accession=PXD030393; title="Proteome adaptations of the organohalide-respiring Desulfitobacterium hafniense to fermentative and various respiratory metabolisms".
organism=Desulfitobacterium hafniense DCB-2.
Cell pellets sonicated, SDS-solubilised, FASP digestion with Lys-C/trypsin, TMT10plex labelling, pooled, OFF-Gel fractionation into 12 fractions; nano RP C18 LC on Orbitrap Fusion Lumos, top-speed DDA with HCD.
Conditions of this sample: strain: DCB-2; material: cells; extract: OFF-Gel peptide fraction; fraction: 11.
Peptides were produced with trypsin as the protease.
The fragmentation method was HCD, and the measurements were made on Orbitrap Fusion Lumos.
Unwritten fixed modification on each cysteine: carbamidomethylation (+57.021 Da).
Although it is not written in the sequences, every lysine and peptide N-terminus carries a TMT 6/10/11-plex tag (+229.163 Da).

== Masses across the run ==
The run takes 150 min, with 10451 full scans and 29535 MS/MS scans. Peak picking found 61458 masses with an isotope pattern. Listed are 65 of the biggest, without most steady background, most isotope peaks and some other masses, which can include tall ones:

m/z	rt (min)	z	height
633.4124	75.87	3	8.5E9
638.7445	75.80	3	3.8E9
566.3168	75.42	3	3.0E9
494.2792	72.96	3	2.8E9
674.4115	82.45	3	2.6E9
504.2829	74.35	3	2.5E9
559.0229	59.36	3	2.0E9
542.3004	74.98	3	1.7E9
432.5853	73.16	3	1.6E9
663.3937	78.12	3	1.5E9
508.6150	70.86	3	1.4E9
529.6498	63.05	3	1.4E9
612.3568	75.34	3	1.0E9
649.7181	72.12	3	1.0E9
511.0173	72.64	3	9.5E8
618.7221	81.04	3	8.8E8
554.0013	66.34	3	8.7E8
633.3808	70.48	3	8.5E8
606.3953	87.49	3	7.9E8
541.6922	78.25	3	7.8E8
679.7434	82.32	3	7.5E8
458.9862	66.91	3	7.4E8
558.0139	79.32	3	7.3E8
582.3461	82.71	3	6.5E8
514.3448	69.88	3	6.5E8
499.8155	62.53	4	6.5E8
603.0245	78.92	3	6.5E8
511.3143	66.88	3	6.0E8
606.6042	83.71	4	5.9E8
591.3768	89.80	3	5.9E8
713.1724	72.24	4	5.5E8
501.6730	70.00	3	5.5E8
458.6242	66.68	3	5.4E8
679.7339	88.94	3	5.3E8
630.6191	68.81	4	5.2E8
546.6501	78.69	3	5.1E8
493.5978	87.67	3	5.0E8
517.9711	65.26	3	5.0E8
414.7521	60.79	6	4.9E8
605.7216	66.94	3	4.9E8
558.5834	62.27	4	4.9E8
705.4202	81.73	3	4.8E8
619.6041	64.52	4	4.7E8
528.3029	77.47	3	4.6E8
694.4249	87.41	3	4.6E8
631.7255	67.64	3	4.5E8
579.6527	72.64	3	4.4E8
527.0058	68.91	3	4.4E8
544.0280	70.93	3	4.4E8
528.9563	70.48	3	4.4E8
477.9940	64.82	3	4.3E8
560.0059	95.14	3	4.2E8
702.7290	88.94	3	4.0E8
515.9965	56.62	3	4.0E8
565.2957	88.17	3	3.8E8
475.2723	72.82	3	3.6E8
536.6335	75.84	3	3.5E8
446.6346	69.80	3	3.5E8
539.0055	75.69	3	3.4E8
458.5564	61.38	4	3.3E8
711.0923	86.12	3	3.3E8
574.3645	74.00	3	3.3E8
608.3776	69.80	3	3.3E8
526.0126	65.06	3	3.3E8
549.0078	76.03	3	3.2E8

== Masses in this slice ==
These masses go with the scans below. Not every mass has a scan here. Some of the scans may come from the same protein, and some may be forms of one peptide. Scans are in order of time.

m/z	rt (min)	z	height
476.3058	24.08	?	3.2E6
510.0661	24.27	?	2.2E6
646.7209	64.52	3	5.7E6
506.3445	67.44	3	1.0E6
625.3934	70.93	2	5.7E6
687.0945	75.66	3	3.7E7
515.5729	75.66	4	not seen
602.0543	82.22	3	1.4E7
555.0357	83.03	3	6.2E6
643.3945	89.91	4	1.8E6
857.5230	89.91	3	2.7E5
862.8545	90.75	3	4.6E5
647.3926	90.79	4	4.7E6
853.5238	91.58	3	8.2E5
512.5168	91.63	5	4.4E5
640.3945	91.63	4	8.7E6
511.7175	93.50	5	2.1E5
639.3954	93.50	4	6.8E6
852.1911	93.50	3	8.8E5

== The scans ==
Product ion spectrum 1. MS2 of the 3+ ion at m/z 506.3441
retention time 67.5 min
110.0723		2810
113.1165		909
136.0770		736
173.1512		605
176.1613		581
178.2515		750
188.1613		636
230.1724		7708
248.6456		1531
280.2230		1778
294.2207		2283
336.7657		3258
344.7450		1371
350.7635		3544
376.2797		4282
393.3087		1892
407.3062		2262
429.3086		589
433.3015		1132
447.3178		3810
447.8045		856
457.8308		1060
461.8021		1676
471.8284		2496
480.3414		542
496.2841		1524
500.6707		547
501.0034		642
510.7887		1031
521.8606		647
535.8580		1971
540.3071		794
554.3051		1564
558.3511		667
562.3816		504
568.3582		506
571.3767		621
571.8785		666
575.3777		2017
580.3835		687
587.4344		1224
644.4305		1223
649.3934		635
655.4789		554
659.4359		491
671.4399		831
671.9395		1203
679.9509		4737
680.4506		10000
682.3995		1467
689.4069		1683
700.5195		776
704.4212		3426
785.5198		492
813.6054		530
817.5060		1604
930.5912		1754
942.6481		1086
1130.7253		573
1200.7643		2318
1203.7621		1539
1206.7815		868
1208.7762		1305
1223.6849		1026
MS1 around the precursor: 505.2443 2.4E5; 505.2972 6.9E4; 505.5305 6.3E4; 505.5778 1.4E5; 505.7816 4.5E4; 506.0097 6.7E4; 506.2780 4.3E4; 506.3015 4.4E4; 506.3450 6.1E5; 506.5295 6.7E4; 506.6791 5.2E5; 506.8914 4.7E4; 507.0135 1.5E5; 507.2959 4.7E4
Matches:
#1 KLIEQAK [0.99]
Protein: Stage 0 sporulation protein A homolog (Dhaf_0995, B8FYG8)
Marked peaks: 230.1724 = intact tag; 294.2207 = b1++; 350.7635 = b2++; 376.2797 = y1; 407.3062 = b3++; 429.3086 = y2-H2O; 447.3178 = y2; 471.8284 = b4++; 500.6707 = precursor-NH3+++; 501.0034 = precursor-NH3+++ isotope; 535.8580 = b5++; 558.3511 = y3-NH3; 571.3767 = b6++; 571.8785 = b6++ isotope; 575.3777 = y3; 587.4344 = b1; 700.5195 = b2; 704.4212 = y4; 813.6054 = b3; 817.5060 = y5; 930.5912 = y6; 942.6481 = b4

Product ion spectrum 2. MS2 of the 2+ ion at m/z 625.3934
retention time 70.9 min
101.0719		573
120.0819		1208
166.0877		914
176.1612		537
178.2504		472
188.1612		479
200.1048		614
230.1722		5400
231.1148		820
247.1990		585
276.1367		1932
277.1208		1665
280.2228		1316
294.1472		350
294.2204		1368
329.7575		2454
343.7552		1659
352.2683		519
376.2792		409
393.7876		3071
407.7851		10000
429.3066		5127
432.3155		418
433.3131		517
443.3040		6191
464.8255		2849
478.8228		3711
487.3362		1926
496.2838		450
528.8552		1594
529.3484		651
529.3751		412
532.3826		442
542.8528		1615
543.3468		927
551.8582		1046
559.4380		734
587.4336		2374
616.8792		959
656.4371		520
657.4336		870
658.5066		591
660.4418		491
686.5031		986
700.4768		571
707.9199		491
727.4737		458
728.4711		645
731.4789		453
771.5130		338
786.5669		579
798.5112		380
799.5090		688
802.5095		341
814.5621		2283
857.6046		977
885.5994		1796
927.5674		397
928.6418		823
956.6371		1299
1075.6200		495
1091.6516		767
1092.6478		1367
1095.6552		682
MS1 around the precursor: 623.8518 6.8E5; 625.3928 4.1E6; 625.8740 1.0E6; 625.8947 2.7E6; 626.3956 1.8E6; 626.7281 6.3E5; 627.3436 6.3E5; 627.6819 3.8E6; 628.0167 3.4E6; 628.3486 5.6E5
Matches:
#1 KVQAAQF [0.99]
Protein: Alkyl hydroperoxide reductase C (Dhaf_0476, B8FTZ4)
Marked peaks: 101.0719 = immonium Q; 120.0819 = immonium F; 166.0877 = y1; 230.1722 = intact tag; 276.1367 = y2-H2O; 277.1208 = y2-NH3; 294.1472 = y2; 443.3040 = b4++; 478.8228 = b5++; 542.8528 = b6++; 559.4380 = a1; 587.4336 = b1; 616.8792 = precursor-NH3++; 658.5066 = a2; 686.5031 = b2; 786.5669 = a3; 814.5621 = b3; 857.6046 = a4; 885.5994 = b4; 928.6418 = a5; 956.6371 = b5

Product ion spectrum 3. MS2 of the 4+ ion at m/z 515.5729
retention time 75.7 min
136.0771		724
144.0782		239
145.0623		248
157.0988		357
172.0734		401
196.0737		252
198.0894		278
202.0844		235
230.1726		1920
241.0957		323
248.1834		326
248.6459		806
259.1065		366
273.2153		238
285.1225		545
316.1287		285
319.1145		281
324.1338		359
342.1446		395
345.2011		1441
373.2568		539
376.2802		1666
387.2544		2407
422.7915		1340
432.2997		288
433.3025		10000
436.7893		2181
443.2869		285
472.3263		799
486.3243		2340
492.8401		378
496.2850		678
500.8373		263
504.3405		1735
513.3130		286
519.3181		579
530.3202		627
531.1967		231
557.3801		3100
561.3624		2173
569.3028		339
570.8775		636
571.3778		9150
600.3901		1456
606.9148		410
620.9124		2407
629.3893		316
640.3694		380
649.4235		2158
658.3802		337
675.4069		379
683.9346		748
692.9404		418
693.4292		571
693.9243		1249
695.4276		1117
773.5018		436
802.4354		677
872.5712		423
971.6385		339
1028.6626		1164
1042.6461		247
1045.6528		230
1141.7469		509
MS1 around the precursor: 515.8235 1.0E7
Matches:
#1 KGEVVGLVGSNGAGK [0.99]
Protein: ABC transporter related (Dhaf_4465, B8FVR6)
Marked peaks: 144.0782 = internal NG-CO; 145.0623 = internal GS; 157.0988 = internal VG; 172.0734 = internal NG; 202.0844 = internal SN; 230.1726 = intact tag; 241.0957 = internal GSN-H2O; 259.1065 = internal GSN; 316.1287 = internal GSNG; 376.2802 = y1; 387.2544 = b3++; 433.3025 = y2; 436.7893 = b4++; 486.3243 = b5++; 504.3405 = y3; 561.3624 = y4; 571.3778 = b7++; 620.9124 = b8++; 649.4235 = b9++; 658.3802 = y5-NH3; 675.4069 = y5; 683.9346 = b10-H2O++; 692.9404 = b10++; 773.5018 = b3; 802.4354 = y7-NH3; 872.5712 = b4; 971.6385 = b5; 1028.6626 = b6; 1141.7469 = b7

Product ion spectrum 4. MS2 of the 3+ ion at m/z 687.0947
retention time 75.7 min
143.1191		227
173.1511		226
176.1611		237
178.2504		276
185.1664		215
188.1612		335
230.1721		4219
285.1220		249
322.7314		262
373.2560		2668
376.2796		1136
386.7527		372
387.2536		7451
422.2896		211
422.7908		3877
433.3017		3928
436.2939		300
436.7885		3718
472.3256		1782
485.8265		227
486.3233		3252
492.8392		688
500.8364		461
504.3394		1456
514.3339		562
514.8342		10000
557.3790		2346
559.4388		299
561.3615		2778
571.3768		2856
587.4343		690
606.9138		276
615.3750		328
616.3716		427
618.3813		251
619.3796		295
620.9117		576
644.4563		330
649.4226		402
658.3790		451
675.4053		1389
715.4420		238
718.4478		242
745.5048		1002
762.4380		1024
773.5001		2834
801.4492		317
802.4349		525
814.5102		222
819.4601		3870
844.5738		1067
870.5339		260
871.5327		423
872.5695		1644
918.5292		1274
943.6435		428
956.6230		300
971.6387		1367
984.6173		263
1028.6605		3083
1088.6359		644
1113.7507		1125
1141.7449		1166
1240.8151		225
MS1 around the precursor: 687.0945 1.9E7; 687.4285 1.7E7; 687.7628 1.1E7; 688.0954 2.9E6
Same neutral mass as scan 3, in a different charge state and at about the same time. Shared peaks include scan 3's b7++, b8++, b9++, y1, y2, y3, y4 and y5.
Matches:
#1 KGEVVGLVGSNGAGK [0.99]
Protein: ABC transporter related (Dhaf_4465, B8FVR6)
Marked peaks: 230.1721 = intact tag; 322.7314 = b2++; 376.2796 = y1; 387.2536 = b3++; 433.3017 = y2; 436.7885 = b4++; 486.3233 = b5++; 504.3394 = y3; 514.8342 = b6++; 559.4388 = a1; 561.3615 = y4; 571.3768 = b7++; 587.4343 = b1; 620.9117 = b8++; 644.4563 = b2; 649.4226 = b9++; 658.3790 = y5-NH3; 675.4053 = y5; 745.5048 = a3; 762.4380 = y6; 773.5001 = b3; 801.4492 = y7-H2O; 802.4349 = y7-NH3; 819.4601 = y7; 844.5738 = a4; 872.5695 = b4; 918.5292 = y8; 943.6435 = a5; 971.6387 = b5; 1028.6605 = b6; 1088.6359 = y10; 1113.7507 = a7; 1141.7449 = b7; 1240.8151 = b8

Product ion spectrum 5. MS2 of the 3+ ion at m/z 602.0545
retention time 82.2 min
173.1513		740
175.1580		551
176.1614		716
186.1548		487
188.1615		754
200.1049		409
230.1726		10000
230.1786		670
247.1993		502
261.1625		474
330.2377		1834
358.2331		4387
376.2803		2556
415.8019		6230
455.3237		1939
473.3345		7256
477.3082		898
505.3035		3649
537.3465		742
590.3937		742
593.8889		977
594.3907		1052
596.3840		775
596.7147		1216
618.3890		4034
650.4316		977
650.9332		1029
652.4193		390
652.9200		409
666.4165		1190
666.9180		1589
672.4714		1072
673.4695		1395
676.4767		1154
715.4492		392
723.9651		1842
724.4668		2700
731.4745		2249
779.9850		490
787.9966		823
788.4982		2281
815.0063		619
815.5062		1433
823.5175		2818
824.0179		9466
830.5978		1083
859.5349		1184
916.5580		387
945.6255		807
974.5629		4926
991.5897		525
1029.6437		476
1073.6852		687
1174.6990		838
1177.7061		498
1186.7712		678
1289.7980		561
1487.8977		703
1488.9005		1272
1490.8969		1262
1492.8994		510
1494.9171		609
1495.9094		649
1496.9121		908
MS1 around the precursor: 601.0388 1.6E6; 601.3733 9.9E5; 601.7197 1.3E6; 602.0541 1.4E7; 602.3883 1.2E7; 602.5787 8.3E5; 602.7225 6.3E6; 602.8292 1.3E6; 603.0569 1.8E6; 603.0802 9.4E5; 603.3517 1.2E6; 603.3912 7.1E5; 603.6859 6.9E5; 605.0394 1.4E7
Matches:
#1 QFLLQDKPK [0.99]
Protein: Ferrous iron transport protein B (Dhaf_0292, B8G0U1)
Marked peaks: 230.1726 = intact tag; 261.1625 = internal FL; 330.2377 = a1; 358.2331 = b1; 376.2803 = y1; 415.8019 = y3++; 455.3237 = y2-H2O; 473.3345 = y2; 477.3082 = a2; 505.3035 = b2; 537.3465 = y5++; 590.3937 = a3; 593.8889 = y6++; 594.3907 = y6++ isotope; 596.3840 = precursor-NH3+++; 596.7147 = precursor-NH3+++ isotope; 618.3890 = b3; 650.4316 = y7++; 650.9332 = y7++ isotope; 666.4165 = b7++; 666.9180 = b7++ isotope; 715.4492 = y8-NH3++; 723.9651 = y8++; 724.4668 = y8++ isotope; 731.4745 = b4; 830.5978 = y3; 859.5349 = b5; 945.6255 = y4; 974.5629 = b6; 1073.6852 = y5; 1186.7712 = y6

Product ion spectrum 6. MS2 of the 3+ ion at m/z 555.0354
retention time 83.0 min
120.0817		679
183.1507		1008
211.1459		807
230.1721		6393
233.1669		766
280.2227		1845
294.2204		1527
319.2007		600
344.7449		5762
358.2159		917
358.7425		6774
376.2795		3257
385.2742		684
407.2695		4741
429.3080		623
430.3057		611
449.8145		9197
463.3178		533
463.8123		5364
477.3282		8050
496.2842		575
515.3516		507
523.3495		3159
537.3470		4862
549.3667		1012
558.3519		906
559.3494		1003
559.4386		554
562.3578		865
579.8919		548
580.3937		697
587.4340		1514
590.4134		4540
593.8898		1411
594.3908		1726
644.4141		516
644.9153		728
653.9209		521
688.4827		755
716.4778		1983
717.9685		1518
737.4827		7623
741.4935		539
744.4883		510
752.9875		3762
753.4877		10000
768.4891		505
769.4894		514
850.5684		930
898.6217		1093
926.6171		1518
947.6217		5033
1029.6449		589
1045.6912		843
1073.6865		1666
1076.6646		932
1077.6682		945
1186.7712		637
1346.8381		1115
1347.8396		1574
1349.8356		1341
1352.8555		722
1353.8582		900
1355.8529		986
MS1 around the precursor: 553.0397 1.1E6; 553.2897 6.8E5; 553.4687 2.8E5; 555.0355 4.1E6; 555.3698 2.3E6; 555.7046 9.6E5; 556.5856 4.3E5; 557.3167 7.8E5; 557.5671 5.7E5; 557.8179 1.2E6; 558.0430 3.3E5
Matches:
#1 KEPIFITK [0.99]
Protein: Antitoxin (Dhaf_3189, B8G1F7)
Marked peaks: 120.0817 = immonium F; 183.1507 = internal PI-CO; 211.1459 = internal PI; 230.1721 = intact tag; 294.2204 = b1++; 358.2159 = internal PIF; 358.7425 = b2++; 376.2795 = y1; 407.2695 = b3++; 463.8123 = b4++; 477.3282 = y2; 537.3470 = b5++; 559.4386 = a1; 587.4340 = b1; 590.4134 = y3; 593.8898 = b6++; 594.3908 = b6++ isotope; 644.4141 = b7++; 644.9153 = b7++ isotope; 688.4827 = a2; 716.4778 = b2; 737.4827 = y4; 850.5684 = y5; 898.6217 = a4; 926.6171 = b4; 947.6217 = y6; 1045.6912 = a5; 1073.6865 = b5; 1076.6646 = y7; 1077.6682 = y7 isotope; 1186.7712 = b6

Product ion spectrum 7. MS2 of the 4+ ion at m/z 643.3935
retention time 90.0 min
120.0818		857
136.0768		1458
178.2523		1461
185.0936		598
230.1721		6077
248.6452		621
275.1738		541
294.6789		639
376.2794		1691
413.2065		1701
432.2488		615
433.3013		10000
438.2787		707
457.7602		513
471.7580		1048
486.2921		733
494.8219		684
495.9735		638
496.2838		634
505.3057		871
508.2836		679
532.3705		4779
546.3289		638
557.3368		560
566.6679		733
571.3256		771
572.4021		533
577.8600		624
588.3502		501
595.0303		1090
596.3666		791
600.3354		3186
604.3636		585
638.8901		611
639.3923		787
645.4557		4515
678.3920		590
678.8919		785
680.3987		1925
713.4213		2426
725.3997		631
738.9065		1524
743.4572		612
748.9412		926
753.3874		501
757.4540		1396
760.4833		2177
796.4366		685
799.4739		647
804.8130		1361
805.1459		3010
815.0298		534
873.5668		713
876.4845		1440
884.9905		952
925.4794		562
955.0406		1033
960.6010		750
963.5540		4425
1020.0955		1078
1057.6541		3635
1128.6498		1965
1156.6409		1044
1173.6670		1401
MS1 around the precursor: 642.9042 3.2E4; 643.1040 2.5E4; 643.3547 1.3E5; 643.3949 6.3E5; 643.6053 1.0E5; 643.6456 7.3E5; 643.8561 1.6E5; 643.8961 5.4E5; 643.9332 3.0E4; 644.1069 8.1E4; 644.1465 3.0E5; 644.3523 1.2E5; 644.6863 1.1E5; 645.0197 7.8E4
Matches:
#1 W[+15.9949]RPGAETLKPSLDLVGK [0.90]
Protein: Alkyl hydroperoxide reductase C (Dhaf_0476, B8FTZ4)
Marked peaks: 185.0936 = internal PS; 230.1721 = intact tag; 294.6789 = b2++; 376.2794 = y1; 413.2065 = internal PSLD; 432.2488 = b1; 433.3013 = y2; 471.7580 = b6++; 505.3057 = b9+++; 532.3705 = y3; 566.6679 = b11+++; 571.3256 = b2-NH3; 572.4021 = internal TLK; 588.3502 = b2; 604.3636 = b12+++; 638.8901 = precursor-H2O++++; 645.4557 = y4; 680.3987 = b14+++; 713.4213 = b15+++; 725.3997 = b4-NH3; 743.4572 = y5-NH3; 748.9412 = b9-NH3++; 757.4540 = b9++; 760.4833 = y5; 796.4366 = b5-NH3; 815.0298 = y11++; 873.5668 = y6; 925.4794 = b6-NH3; 955.0406 = b13-NH3++; 960.6010 = y7; 963.5540 = b13++; 1020.0955 = b14++; 1057.6541 = y8; 1128.6498 = a8; 1156.6409 = b8

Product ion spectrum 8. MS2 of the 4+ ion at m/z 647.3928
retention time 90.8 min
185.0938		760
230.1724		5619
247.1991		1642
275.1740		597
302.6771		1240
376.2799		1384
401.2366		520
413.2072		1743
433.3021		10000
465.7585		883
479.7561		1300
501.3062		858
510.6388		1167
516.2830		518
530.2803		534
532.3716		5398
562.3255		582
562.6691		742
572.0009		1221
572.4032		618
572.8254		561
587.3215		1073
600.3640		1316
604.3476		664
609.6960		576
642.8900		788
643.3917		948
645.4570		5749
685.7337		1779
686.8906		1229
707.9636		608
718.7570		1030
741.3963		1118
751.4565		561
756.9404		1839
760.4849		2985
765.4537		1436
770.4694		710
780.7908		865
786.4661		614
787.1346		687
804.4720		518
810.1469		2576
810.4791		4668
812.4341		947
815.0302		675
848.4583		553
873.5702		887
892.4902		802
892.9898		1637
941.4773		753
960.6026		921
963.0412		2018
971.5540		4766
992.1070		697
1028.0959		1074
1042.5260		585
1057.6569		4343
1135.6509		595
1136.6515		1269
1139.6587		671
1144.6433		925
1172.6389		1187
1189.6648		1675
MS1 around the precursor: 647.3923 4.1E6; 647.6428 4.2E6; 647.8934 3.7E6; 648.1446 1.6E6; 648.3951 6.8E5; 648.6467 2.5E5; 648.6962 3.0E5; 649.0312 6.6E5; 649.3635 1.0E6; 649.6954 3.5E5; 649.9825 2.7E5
Compared with scan 7, this peptide measures about 16.00 Da heavier. The peaks in common include scan 7's y2, y3, y4, y5, y6, y7, y8 and y11++. Moved by the same mass, divided by the ion's charge: that scan's b2 to 604.3476, b2++ to 302.6771, b6++ to 479.7561, b8 to 1172.6389, b9++ to 765.4537.
Matches:
#1 W[+31.9898]RPGAETLKPSLDLVGK [0.90]
Protein: Alkyl hydroperoxide reductase C (Dhaf_0476, B8FTZ4)
Marked peaks: 185.0938 = internal PS; 230.1724 = intact tag; 302.6771 = b2++; 376.2799 = y1; 413.2072 = internal PSLD; 433.3021 = y2; 479.7561 = b6++; 510.6388 = b9+++; 530.2803 = b7++; 532.3716 = y3; 572.0009 = b11+++; 572.4032 = internal TLK; 587.3215 = b2-NH3; 604.3476 = b2; 609.6960 = b12+++; 642.8900 = precursor-H2O++++; 645.4570 = y4; 685.7337 = b14+++; 707.9636 = y9++; 718.7570 = b15+++; 741.3963 = b4-NH3; 756.9404 = b9-NH3++; 760.4849 = y5; 765.4537 = b9++; 812.4341 = b5-NH3; 815.0302 = y11++; 873.5702 = y6; 941.4773 = b6-NH3; 960.6026 = y7; 963.0412 = b13-NH3++; 971.5540 = b13++; 992.1070 = y15++; 1028.0959 = b14++; 1042.5260 = b7-NH3; 1057.6569 = y8; 1144.6433 = a8; 1172.6389 = b8

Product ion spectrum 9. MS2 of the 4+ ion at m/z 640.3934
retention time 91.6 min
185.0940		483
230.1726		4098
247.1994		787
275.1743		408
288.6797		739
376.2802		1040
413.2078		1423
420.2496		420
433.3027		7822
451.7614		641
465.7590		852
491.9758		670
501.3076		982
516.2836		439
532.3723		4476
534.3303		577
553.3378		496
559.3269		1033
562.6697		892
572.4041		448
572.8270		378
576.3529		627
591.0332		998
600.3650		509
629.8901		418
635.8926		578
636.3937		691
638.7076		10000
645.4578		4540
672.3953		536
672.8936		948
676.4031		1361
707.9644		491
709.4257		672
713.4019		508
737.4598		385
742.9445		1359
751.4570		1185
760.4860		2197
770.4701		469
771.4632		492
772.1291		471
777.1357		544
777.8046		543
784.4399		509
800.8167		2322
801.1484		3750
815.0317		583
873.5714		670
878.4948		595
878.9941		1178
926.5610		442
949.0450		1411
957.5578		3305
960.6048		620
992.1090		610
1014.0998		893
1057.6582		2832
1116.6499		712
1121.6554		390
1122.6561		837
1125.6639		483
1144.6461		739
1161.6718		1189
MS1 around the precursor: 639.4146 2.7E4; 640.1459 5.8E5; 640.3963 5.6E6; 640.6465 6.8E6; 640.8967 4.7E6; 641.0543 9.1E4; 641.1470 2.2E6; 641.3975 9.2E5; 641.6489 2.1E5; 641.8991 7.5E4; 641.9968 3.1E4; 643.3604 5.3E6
Against scan 7, the neutral mass is about 12.00 Da lighter. Recurring here: that scan's y2, y3, y4, y5, y6, y7, y8 and y11++. Moved by the same mass, divided by the ion's charge: scan 7's b1 to 420.2496, b2 to 576.3529, b2++ to 288.6797, b6++ to 465.7590, b8 to 1144.6461.
Matches:
#1 W[+3.9949]RPGAETLKPSLDLVGK [0.90]
Protein: Alkyl hydroperoxide reductase C (Dhaf_0476, B8FTZ4)
Marked peaks: 185.0940 = internal PS; 230.1726 = intact tag; 288.6797 = b2++; 376.2802 = y1; 413.2078 = internal PSLD; 420.2496 = b1; 433.3027 = y2; 465.7590 = b6++; 501.3076 = b9+++; 516.2836 = b7++; 532.3723 = y3; 559.3269 = b2-NH3; 562.6697 = b11+++; 572.4041 = internal TLK; 572.8270 = b8++; 576.3529 = b2; 600.3650 = b12+++; 635.8926 = precursor-H2O++++; 638.7076 = b13+++; 645.4578 = y4; 676.4031 = b14+++; 707.9644 = y9++; 709.4257 = b15+++; 713.4019 = b4-NH3; 742.9445 = b9-NH3++; 751.4570 = b9++; 760.4860 = y5; 784.4399 = b5-NH3; 815.0317 = y11++; 873.5714 = y6; 949.0450 = b13-NH3++; 957.5578 = b13++; 960.6048 = y7; 992.1090 = y15++; 1014.0998 = b14++; 1057.6582 = y8; 1116.6499 = a8; 1144.6461 = b8

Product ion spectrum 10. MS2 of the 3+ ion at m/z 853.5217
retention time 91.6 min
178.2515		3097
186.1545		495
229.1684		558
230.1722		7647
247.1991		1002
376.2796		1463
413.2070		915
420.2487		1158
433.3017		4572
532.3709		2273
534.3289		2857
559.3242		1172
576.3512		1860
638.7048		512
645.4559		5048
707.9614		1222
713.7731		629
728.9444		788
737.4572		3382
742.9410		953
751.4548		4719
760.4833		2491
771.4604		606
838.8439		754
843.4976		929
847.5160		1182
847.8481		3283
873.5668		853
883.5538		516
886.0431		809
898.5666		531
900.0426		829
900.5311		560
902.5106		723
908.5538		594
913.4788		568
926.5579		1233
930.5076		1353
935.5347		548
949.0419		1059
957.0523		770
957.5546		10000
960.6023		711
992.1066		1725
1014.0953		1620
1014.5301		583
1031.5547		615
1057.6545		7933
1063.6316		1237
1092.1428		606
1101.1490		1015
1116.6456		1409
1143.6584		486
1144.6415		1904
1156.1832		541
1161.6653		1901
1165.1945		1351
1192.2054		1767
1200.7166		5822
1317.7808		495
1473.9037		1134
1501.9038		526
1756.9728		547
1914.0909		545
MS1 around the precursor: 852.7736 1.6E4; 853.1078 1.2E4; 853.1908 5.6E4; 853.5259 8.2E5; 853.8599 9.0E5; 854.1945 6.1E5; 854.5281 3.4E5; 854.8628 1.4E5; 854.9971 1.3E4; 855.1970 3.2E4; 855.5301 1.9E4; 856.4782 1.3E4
The same neutral mass as scan 9, at another charge and at about the same time. Shared peaks include scan 9's y3, y4, y5, y6, y7, y8, y9++ and y15++.
Matches:
#1 W[+3.9949]RPGAETLKPSLDLVGK [0.90]
Protein: Alkyl hydroperoxide reductase C (Dhaf_0476, B8FTZ4)
Marked peaks: 230.1722 = intact tag; 376.2796 = y1; 413.2070 = internal PSLD; 420.2487 = b1; 433.3017 = y2; 532.3709 = y3; 559.3242 = b2-NH3; 576.3512 = b2; 645.4559 = y4; 707.9614 = y9++; 713.7731 = y16+++; 742.9410 = b9-NH3++; 751.4548 = b9++; 760.4833 = y5; 843.4976 = b11++; 847.5160 = precursor-H2O+++; 847.8481 = precursor-NH3+++; 873.5668 = y6; 900.0426 = b12++; 902.5106 = a6; 913.4788 = b6-NH3; 930.5076 = b6; 949.0419 = b13-NH3++; 957.5546 = b13++; 960.6023 = y7; 992.1066 = y15++; 1014.0953 = b14++; 1014.5301 = b7-NH3; 1031.5547 = b7; 1057.6545 = y8; 1063.6316 = b15++; 1092.1428 = b16++; 1116.6456 = a8; 1144.6415 = b8; 1473.9037 = a9; 1501.9038 = b9; 1914.0909 = b13

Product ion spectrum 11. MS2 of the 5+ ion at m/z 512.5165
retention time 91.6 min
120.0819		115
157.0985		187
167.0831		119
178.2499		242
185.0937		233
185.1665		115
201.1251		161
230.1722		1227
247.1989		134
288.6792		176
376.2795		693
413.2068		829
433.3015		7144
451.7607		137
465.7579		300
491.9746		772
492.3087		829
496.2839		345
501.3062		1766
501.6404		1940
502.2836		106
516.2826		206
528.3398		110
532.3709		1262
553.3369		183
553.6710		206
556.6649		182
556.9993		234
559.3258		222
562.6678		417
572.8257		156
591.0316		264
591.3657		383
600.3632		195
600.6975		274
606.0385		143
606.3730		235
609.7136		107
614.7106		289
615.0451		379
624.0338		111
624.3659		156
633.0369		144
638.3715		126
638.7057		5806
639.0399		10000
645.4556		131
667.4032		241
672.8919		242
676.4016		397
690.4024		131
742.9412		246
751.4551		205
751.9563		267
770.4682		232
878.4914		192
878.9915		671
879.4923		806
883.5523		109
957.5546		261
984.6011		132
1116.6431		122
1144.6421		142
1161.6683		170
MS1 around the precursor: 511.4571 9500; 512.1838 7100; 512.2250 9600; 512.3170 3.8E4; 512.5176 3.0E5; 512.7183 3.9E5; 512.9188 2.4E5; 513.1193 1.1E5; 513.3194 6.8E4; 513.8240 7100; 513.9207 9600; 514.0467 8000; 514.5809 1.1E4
The same neutral mass as scan 9, at another charge and at about the same time. Recurring here: that scan's b12+++, b13++, b13+++, b14+++, y1, y2, y3 and y4.
Matches:
#1 W[+3.9949]RPGAETLKPSLDLVGK [0.90]
Protein: Alkyl hydroperoxide reductase C (Dhaf_0476, B8FTZ4)
Marked peaks: 157.0985 = internal VG; 167.0831 = internal PS-H2O; 185.0937 = internal PS; 201.1251 = internal SL; 230.1722 = intact tag; 288.6792 = b2++; 376.2795 = y1; 413.2068 = internal PSLD; 433.3015 = y2; 465.7579 = b6++; 501.3062 = b9+++; 501.6404 = b9+++ isotope; 516.2826 = b7++; 532.3709 = y3; 559.3258 = b2-NH3; 562.6678 = b11+++; 572.8257 = b8++; 600.3632 = b12+++; 600.6975 = b12+++ isotope; 638.7057 = b13+++; 639.0399 = b13+++ isotope; 645.4556 = y4; 676.4016 = b14+++; 742.9412 = b9-NH3++; 751.4551 = b9++; 751.9563 = b9++ isotope; 957.5546 = b13++; 1116.6431 = a8; 1144.6421 = b8

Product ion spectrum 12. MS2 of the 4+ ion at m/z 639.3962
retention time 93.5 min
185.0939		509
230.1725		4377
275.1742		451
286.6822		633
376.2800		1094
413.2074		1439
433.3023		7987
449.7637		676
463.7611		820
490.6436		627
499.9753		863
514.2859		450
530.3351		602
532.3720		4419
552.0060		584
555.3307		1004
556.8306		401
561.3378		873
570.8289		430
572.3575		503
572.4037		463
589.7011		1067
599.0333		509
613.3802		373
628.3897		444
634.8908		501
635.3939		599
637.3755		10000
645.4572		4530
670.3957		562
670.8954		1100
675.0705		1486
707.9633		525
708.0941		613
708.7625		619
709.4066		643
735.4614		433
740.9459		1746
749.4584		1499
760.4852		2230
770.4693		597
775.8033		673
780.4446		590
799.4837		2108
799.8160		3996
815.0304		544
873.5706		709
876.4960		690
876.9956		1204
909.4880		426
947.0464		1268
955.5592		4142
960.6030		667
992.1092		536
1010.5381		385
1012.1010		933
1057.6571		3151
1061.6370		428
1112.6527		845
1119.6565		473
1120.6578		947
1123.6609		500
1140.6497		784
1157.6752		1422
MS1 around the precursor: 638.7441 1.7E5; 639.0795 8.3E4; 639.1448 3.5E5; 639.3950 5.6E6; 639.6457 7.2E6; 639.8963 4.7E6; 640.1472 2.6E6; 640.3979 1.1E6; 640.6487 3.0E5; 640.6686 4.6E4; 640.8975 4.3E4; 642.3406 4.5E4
Compared with scan 10, this peptide measures about 3.99 Da lighter. The peaks in common include scan 10's y3, y4, y5, y6, y7, y8, y9++ and y15++. Moved by the same mass, divided by the ion's charge: that scan's b2 to 572.3575, b8 to 1140.6497, b9++ to 749.4584, b13++ to 955.5592, b14++ to 1012.1010.
Matches:
#1 WRPGAETLKPSLDLVGK [0.99]
Protein: Alkyl hydroperoxide reductase C (Dhaf_0476, B8FTZ4)
Marked peaks: 185.0939 = internal PS; 230.1725 = intact tag; 286.6822 = b2++; 376.2800 = y1; 413.2074 = internal PSLD; 433.3023 = y2; 463.7611 = b6++; 499.9753 = b9+++; 514.2859 = b7++; 532.3720 = y3; 555.3307 = b2-NH3; 561.3378 = b11+++; 570.8289 = b8++; 572.3575 = b2; 572.4037 = internal TLK; 599.0333 = b12+++; 634.8908 = precursor-H2O++++; 637.3755 = b13+++; 645.4572 = y4; 675.0705 = b14+++; 707.9633 = y9++; 708.0941 = b15+++; 709.4066 = b4-NH3; 740.9459 = b9-NH3++; 749.4584 = b9++; 760.4852 = y5; 780.4446 = b5-NH3; 815.0304 = y11++; 873.5706 = y6; 909.4880 = b6-NH3; 947.0464 = b13-NH3++; 955.5592 = b13++; 960.6030 = y7; 992.1092 = y15++; 1010.5381 = b7-NH3; 1012.1010 = b14++; 1057.6571 = y8; 1061.6370 = b15++; 1112.6527 = a8; 1140.6497 = b8

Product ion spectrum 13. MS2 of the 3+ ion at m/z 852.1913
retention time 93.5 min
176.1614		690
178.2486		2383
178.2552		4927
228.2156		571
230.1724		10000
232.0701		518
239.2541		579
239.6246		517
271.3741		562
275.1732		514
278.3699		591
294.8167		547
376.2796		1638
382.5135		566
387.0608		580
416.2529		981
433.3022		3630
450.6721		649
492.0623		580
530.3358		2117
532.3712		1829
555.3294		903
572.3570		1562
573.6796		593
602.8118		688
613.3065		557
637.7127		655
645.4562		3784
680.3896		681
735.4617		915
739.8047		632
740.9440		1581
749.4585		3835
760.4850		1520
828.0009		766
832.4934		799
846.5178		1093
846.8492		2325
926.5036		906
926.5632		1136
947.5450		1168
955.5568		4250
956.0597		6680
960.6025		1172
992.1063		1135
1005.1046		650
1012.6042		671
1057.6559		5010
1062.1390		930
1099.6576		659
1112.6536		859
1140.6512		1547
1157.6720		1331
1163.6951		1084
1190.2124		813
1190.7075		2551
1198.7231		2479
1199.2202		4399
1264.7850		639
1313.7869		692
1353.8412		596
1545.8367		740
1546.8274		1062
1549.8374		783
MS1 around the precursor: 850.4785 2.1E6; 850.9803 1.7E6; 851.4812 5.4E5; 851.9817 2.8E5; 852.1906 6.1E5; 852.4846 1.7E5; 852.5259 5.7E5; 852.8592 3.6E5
Same neutral mass as scan 12, at another charge and at about the same time. Shared peaks include that scan's y1, y2, y3, y4, y5, y7, y8 and y15++.
Matches:
#1 WRPGAETLKPSLDLVGK [0.99]
Protein: Alkyl hydroperoxide reductase C (Dhaf_0476, B8FTZ4)
Marked peaks: 230.1724 = intact tag; 376.2796 = y1; 416.2529 = b1; 433.3022 = y2; 532.3712 = y3; 555.3294 = b2-NH3; 572.3570 = b2; 645.4562 = y4; 740.9440 = b9-NH3++; 749.4585 = b9++; 760.4850 = y5; 832.4934 = b11-H2O++; 846.5178 = precursor-NH3+++; 846.8492 = precursor-NH3+++ isotope; 955.5568 = b13++; 956.0597 = b13++ isotope; 960.6025 = y7; 992.1063 = y15++; 1057.6559 = y8; 1112.6536 = a8; 1140.6512 = b8

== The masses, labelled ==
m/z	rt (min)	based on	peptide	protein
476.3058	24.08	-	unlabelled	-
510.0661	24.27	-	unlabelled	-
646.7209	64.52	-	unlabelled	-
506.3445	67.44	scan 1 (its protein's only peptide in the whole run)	KLIEQAK	Stage 0 sporulation protein A homolog (B8FYG8) (rests on one peptide)
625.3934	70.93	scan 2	KVQAAQF	Alkyl hydroperoxide reductase C (B8FTZ4)
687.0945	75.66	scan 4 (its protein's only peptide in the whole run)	KGEVVGLVGSNGAGK	ABC transporter related (B8FVR6) (rests on one peptide)
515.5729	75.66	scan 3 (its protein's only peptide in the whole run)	KGEVVGLVGSNGAGK	ABC transporter related (B8FVR6) (rests on one peptide)
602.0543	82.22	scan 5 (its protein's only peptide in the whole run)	QFLLQDKPK	Ferrous iron transport protein B (B8G0U1) (rests on one peptide)
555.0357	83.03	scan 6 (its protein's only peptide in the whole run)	KEPIFITK	Antitoxin (B8G1F7) (rests on one peptide)
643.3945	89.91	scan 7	W[+15.9949]RPGAETLKPSLDLVGK	Alkyl hydroperoxide reductase C (B8FTZ4)
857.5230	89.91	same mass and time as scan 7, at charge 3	W[+15.9949]RPGAETLKPSLDLVGK	Alkyl hydroperoxide reductase C (B8FTZ4)
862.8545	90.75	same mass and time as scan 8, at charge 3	W[+31.9898]RPGAETLKPSLDLVGK	Alkyl hydroperoxide reductase C (B8FTZ4)
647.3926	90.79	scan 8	W[+31.9898]RPGAETLKPSLDLVGK	Alkyl hydroperoxide reductase C (B8FTZ4)
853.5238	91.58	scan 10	W[+3.9949]RPGAETLKPSLDLVGK	Alkyl hydroperoxide reductase C (B8FTZ4)
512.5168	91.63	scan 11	W[+3.9949]RPGAETLKPSLDLVGK	Alkyl hydroperoxide reductase C (B8FTZ4)
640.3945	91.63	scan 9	W[+3.9949]RPGAETLKPSLDLVGK	Alkyl hydroperoxide reductase C (B8FTZ4)
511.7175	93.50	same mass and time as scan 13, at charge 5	WRPGAETLKPSLDLVGK	Alkyl hydroperoxide reductase C (B8FTZ4)
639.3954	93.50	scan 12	WRPGAETLKPSLDLVGK	Alkyl hydroperoxide reductase C (B8FTZ4)
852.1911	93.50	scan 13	WRPGAETLKPSLDLVGK	Alkyl hydroperoxide reductase C (B8FTZ4)

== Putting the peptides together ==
- Scans 2, 7, 8, 9, 10, 11, 12 and 13: 2 peptides of Alkyl hydroperoxide reductase C (Dhaf_0476, B8FTZ4). These scans cover residues 151-157 and 170-186 of its 187 residues.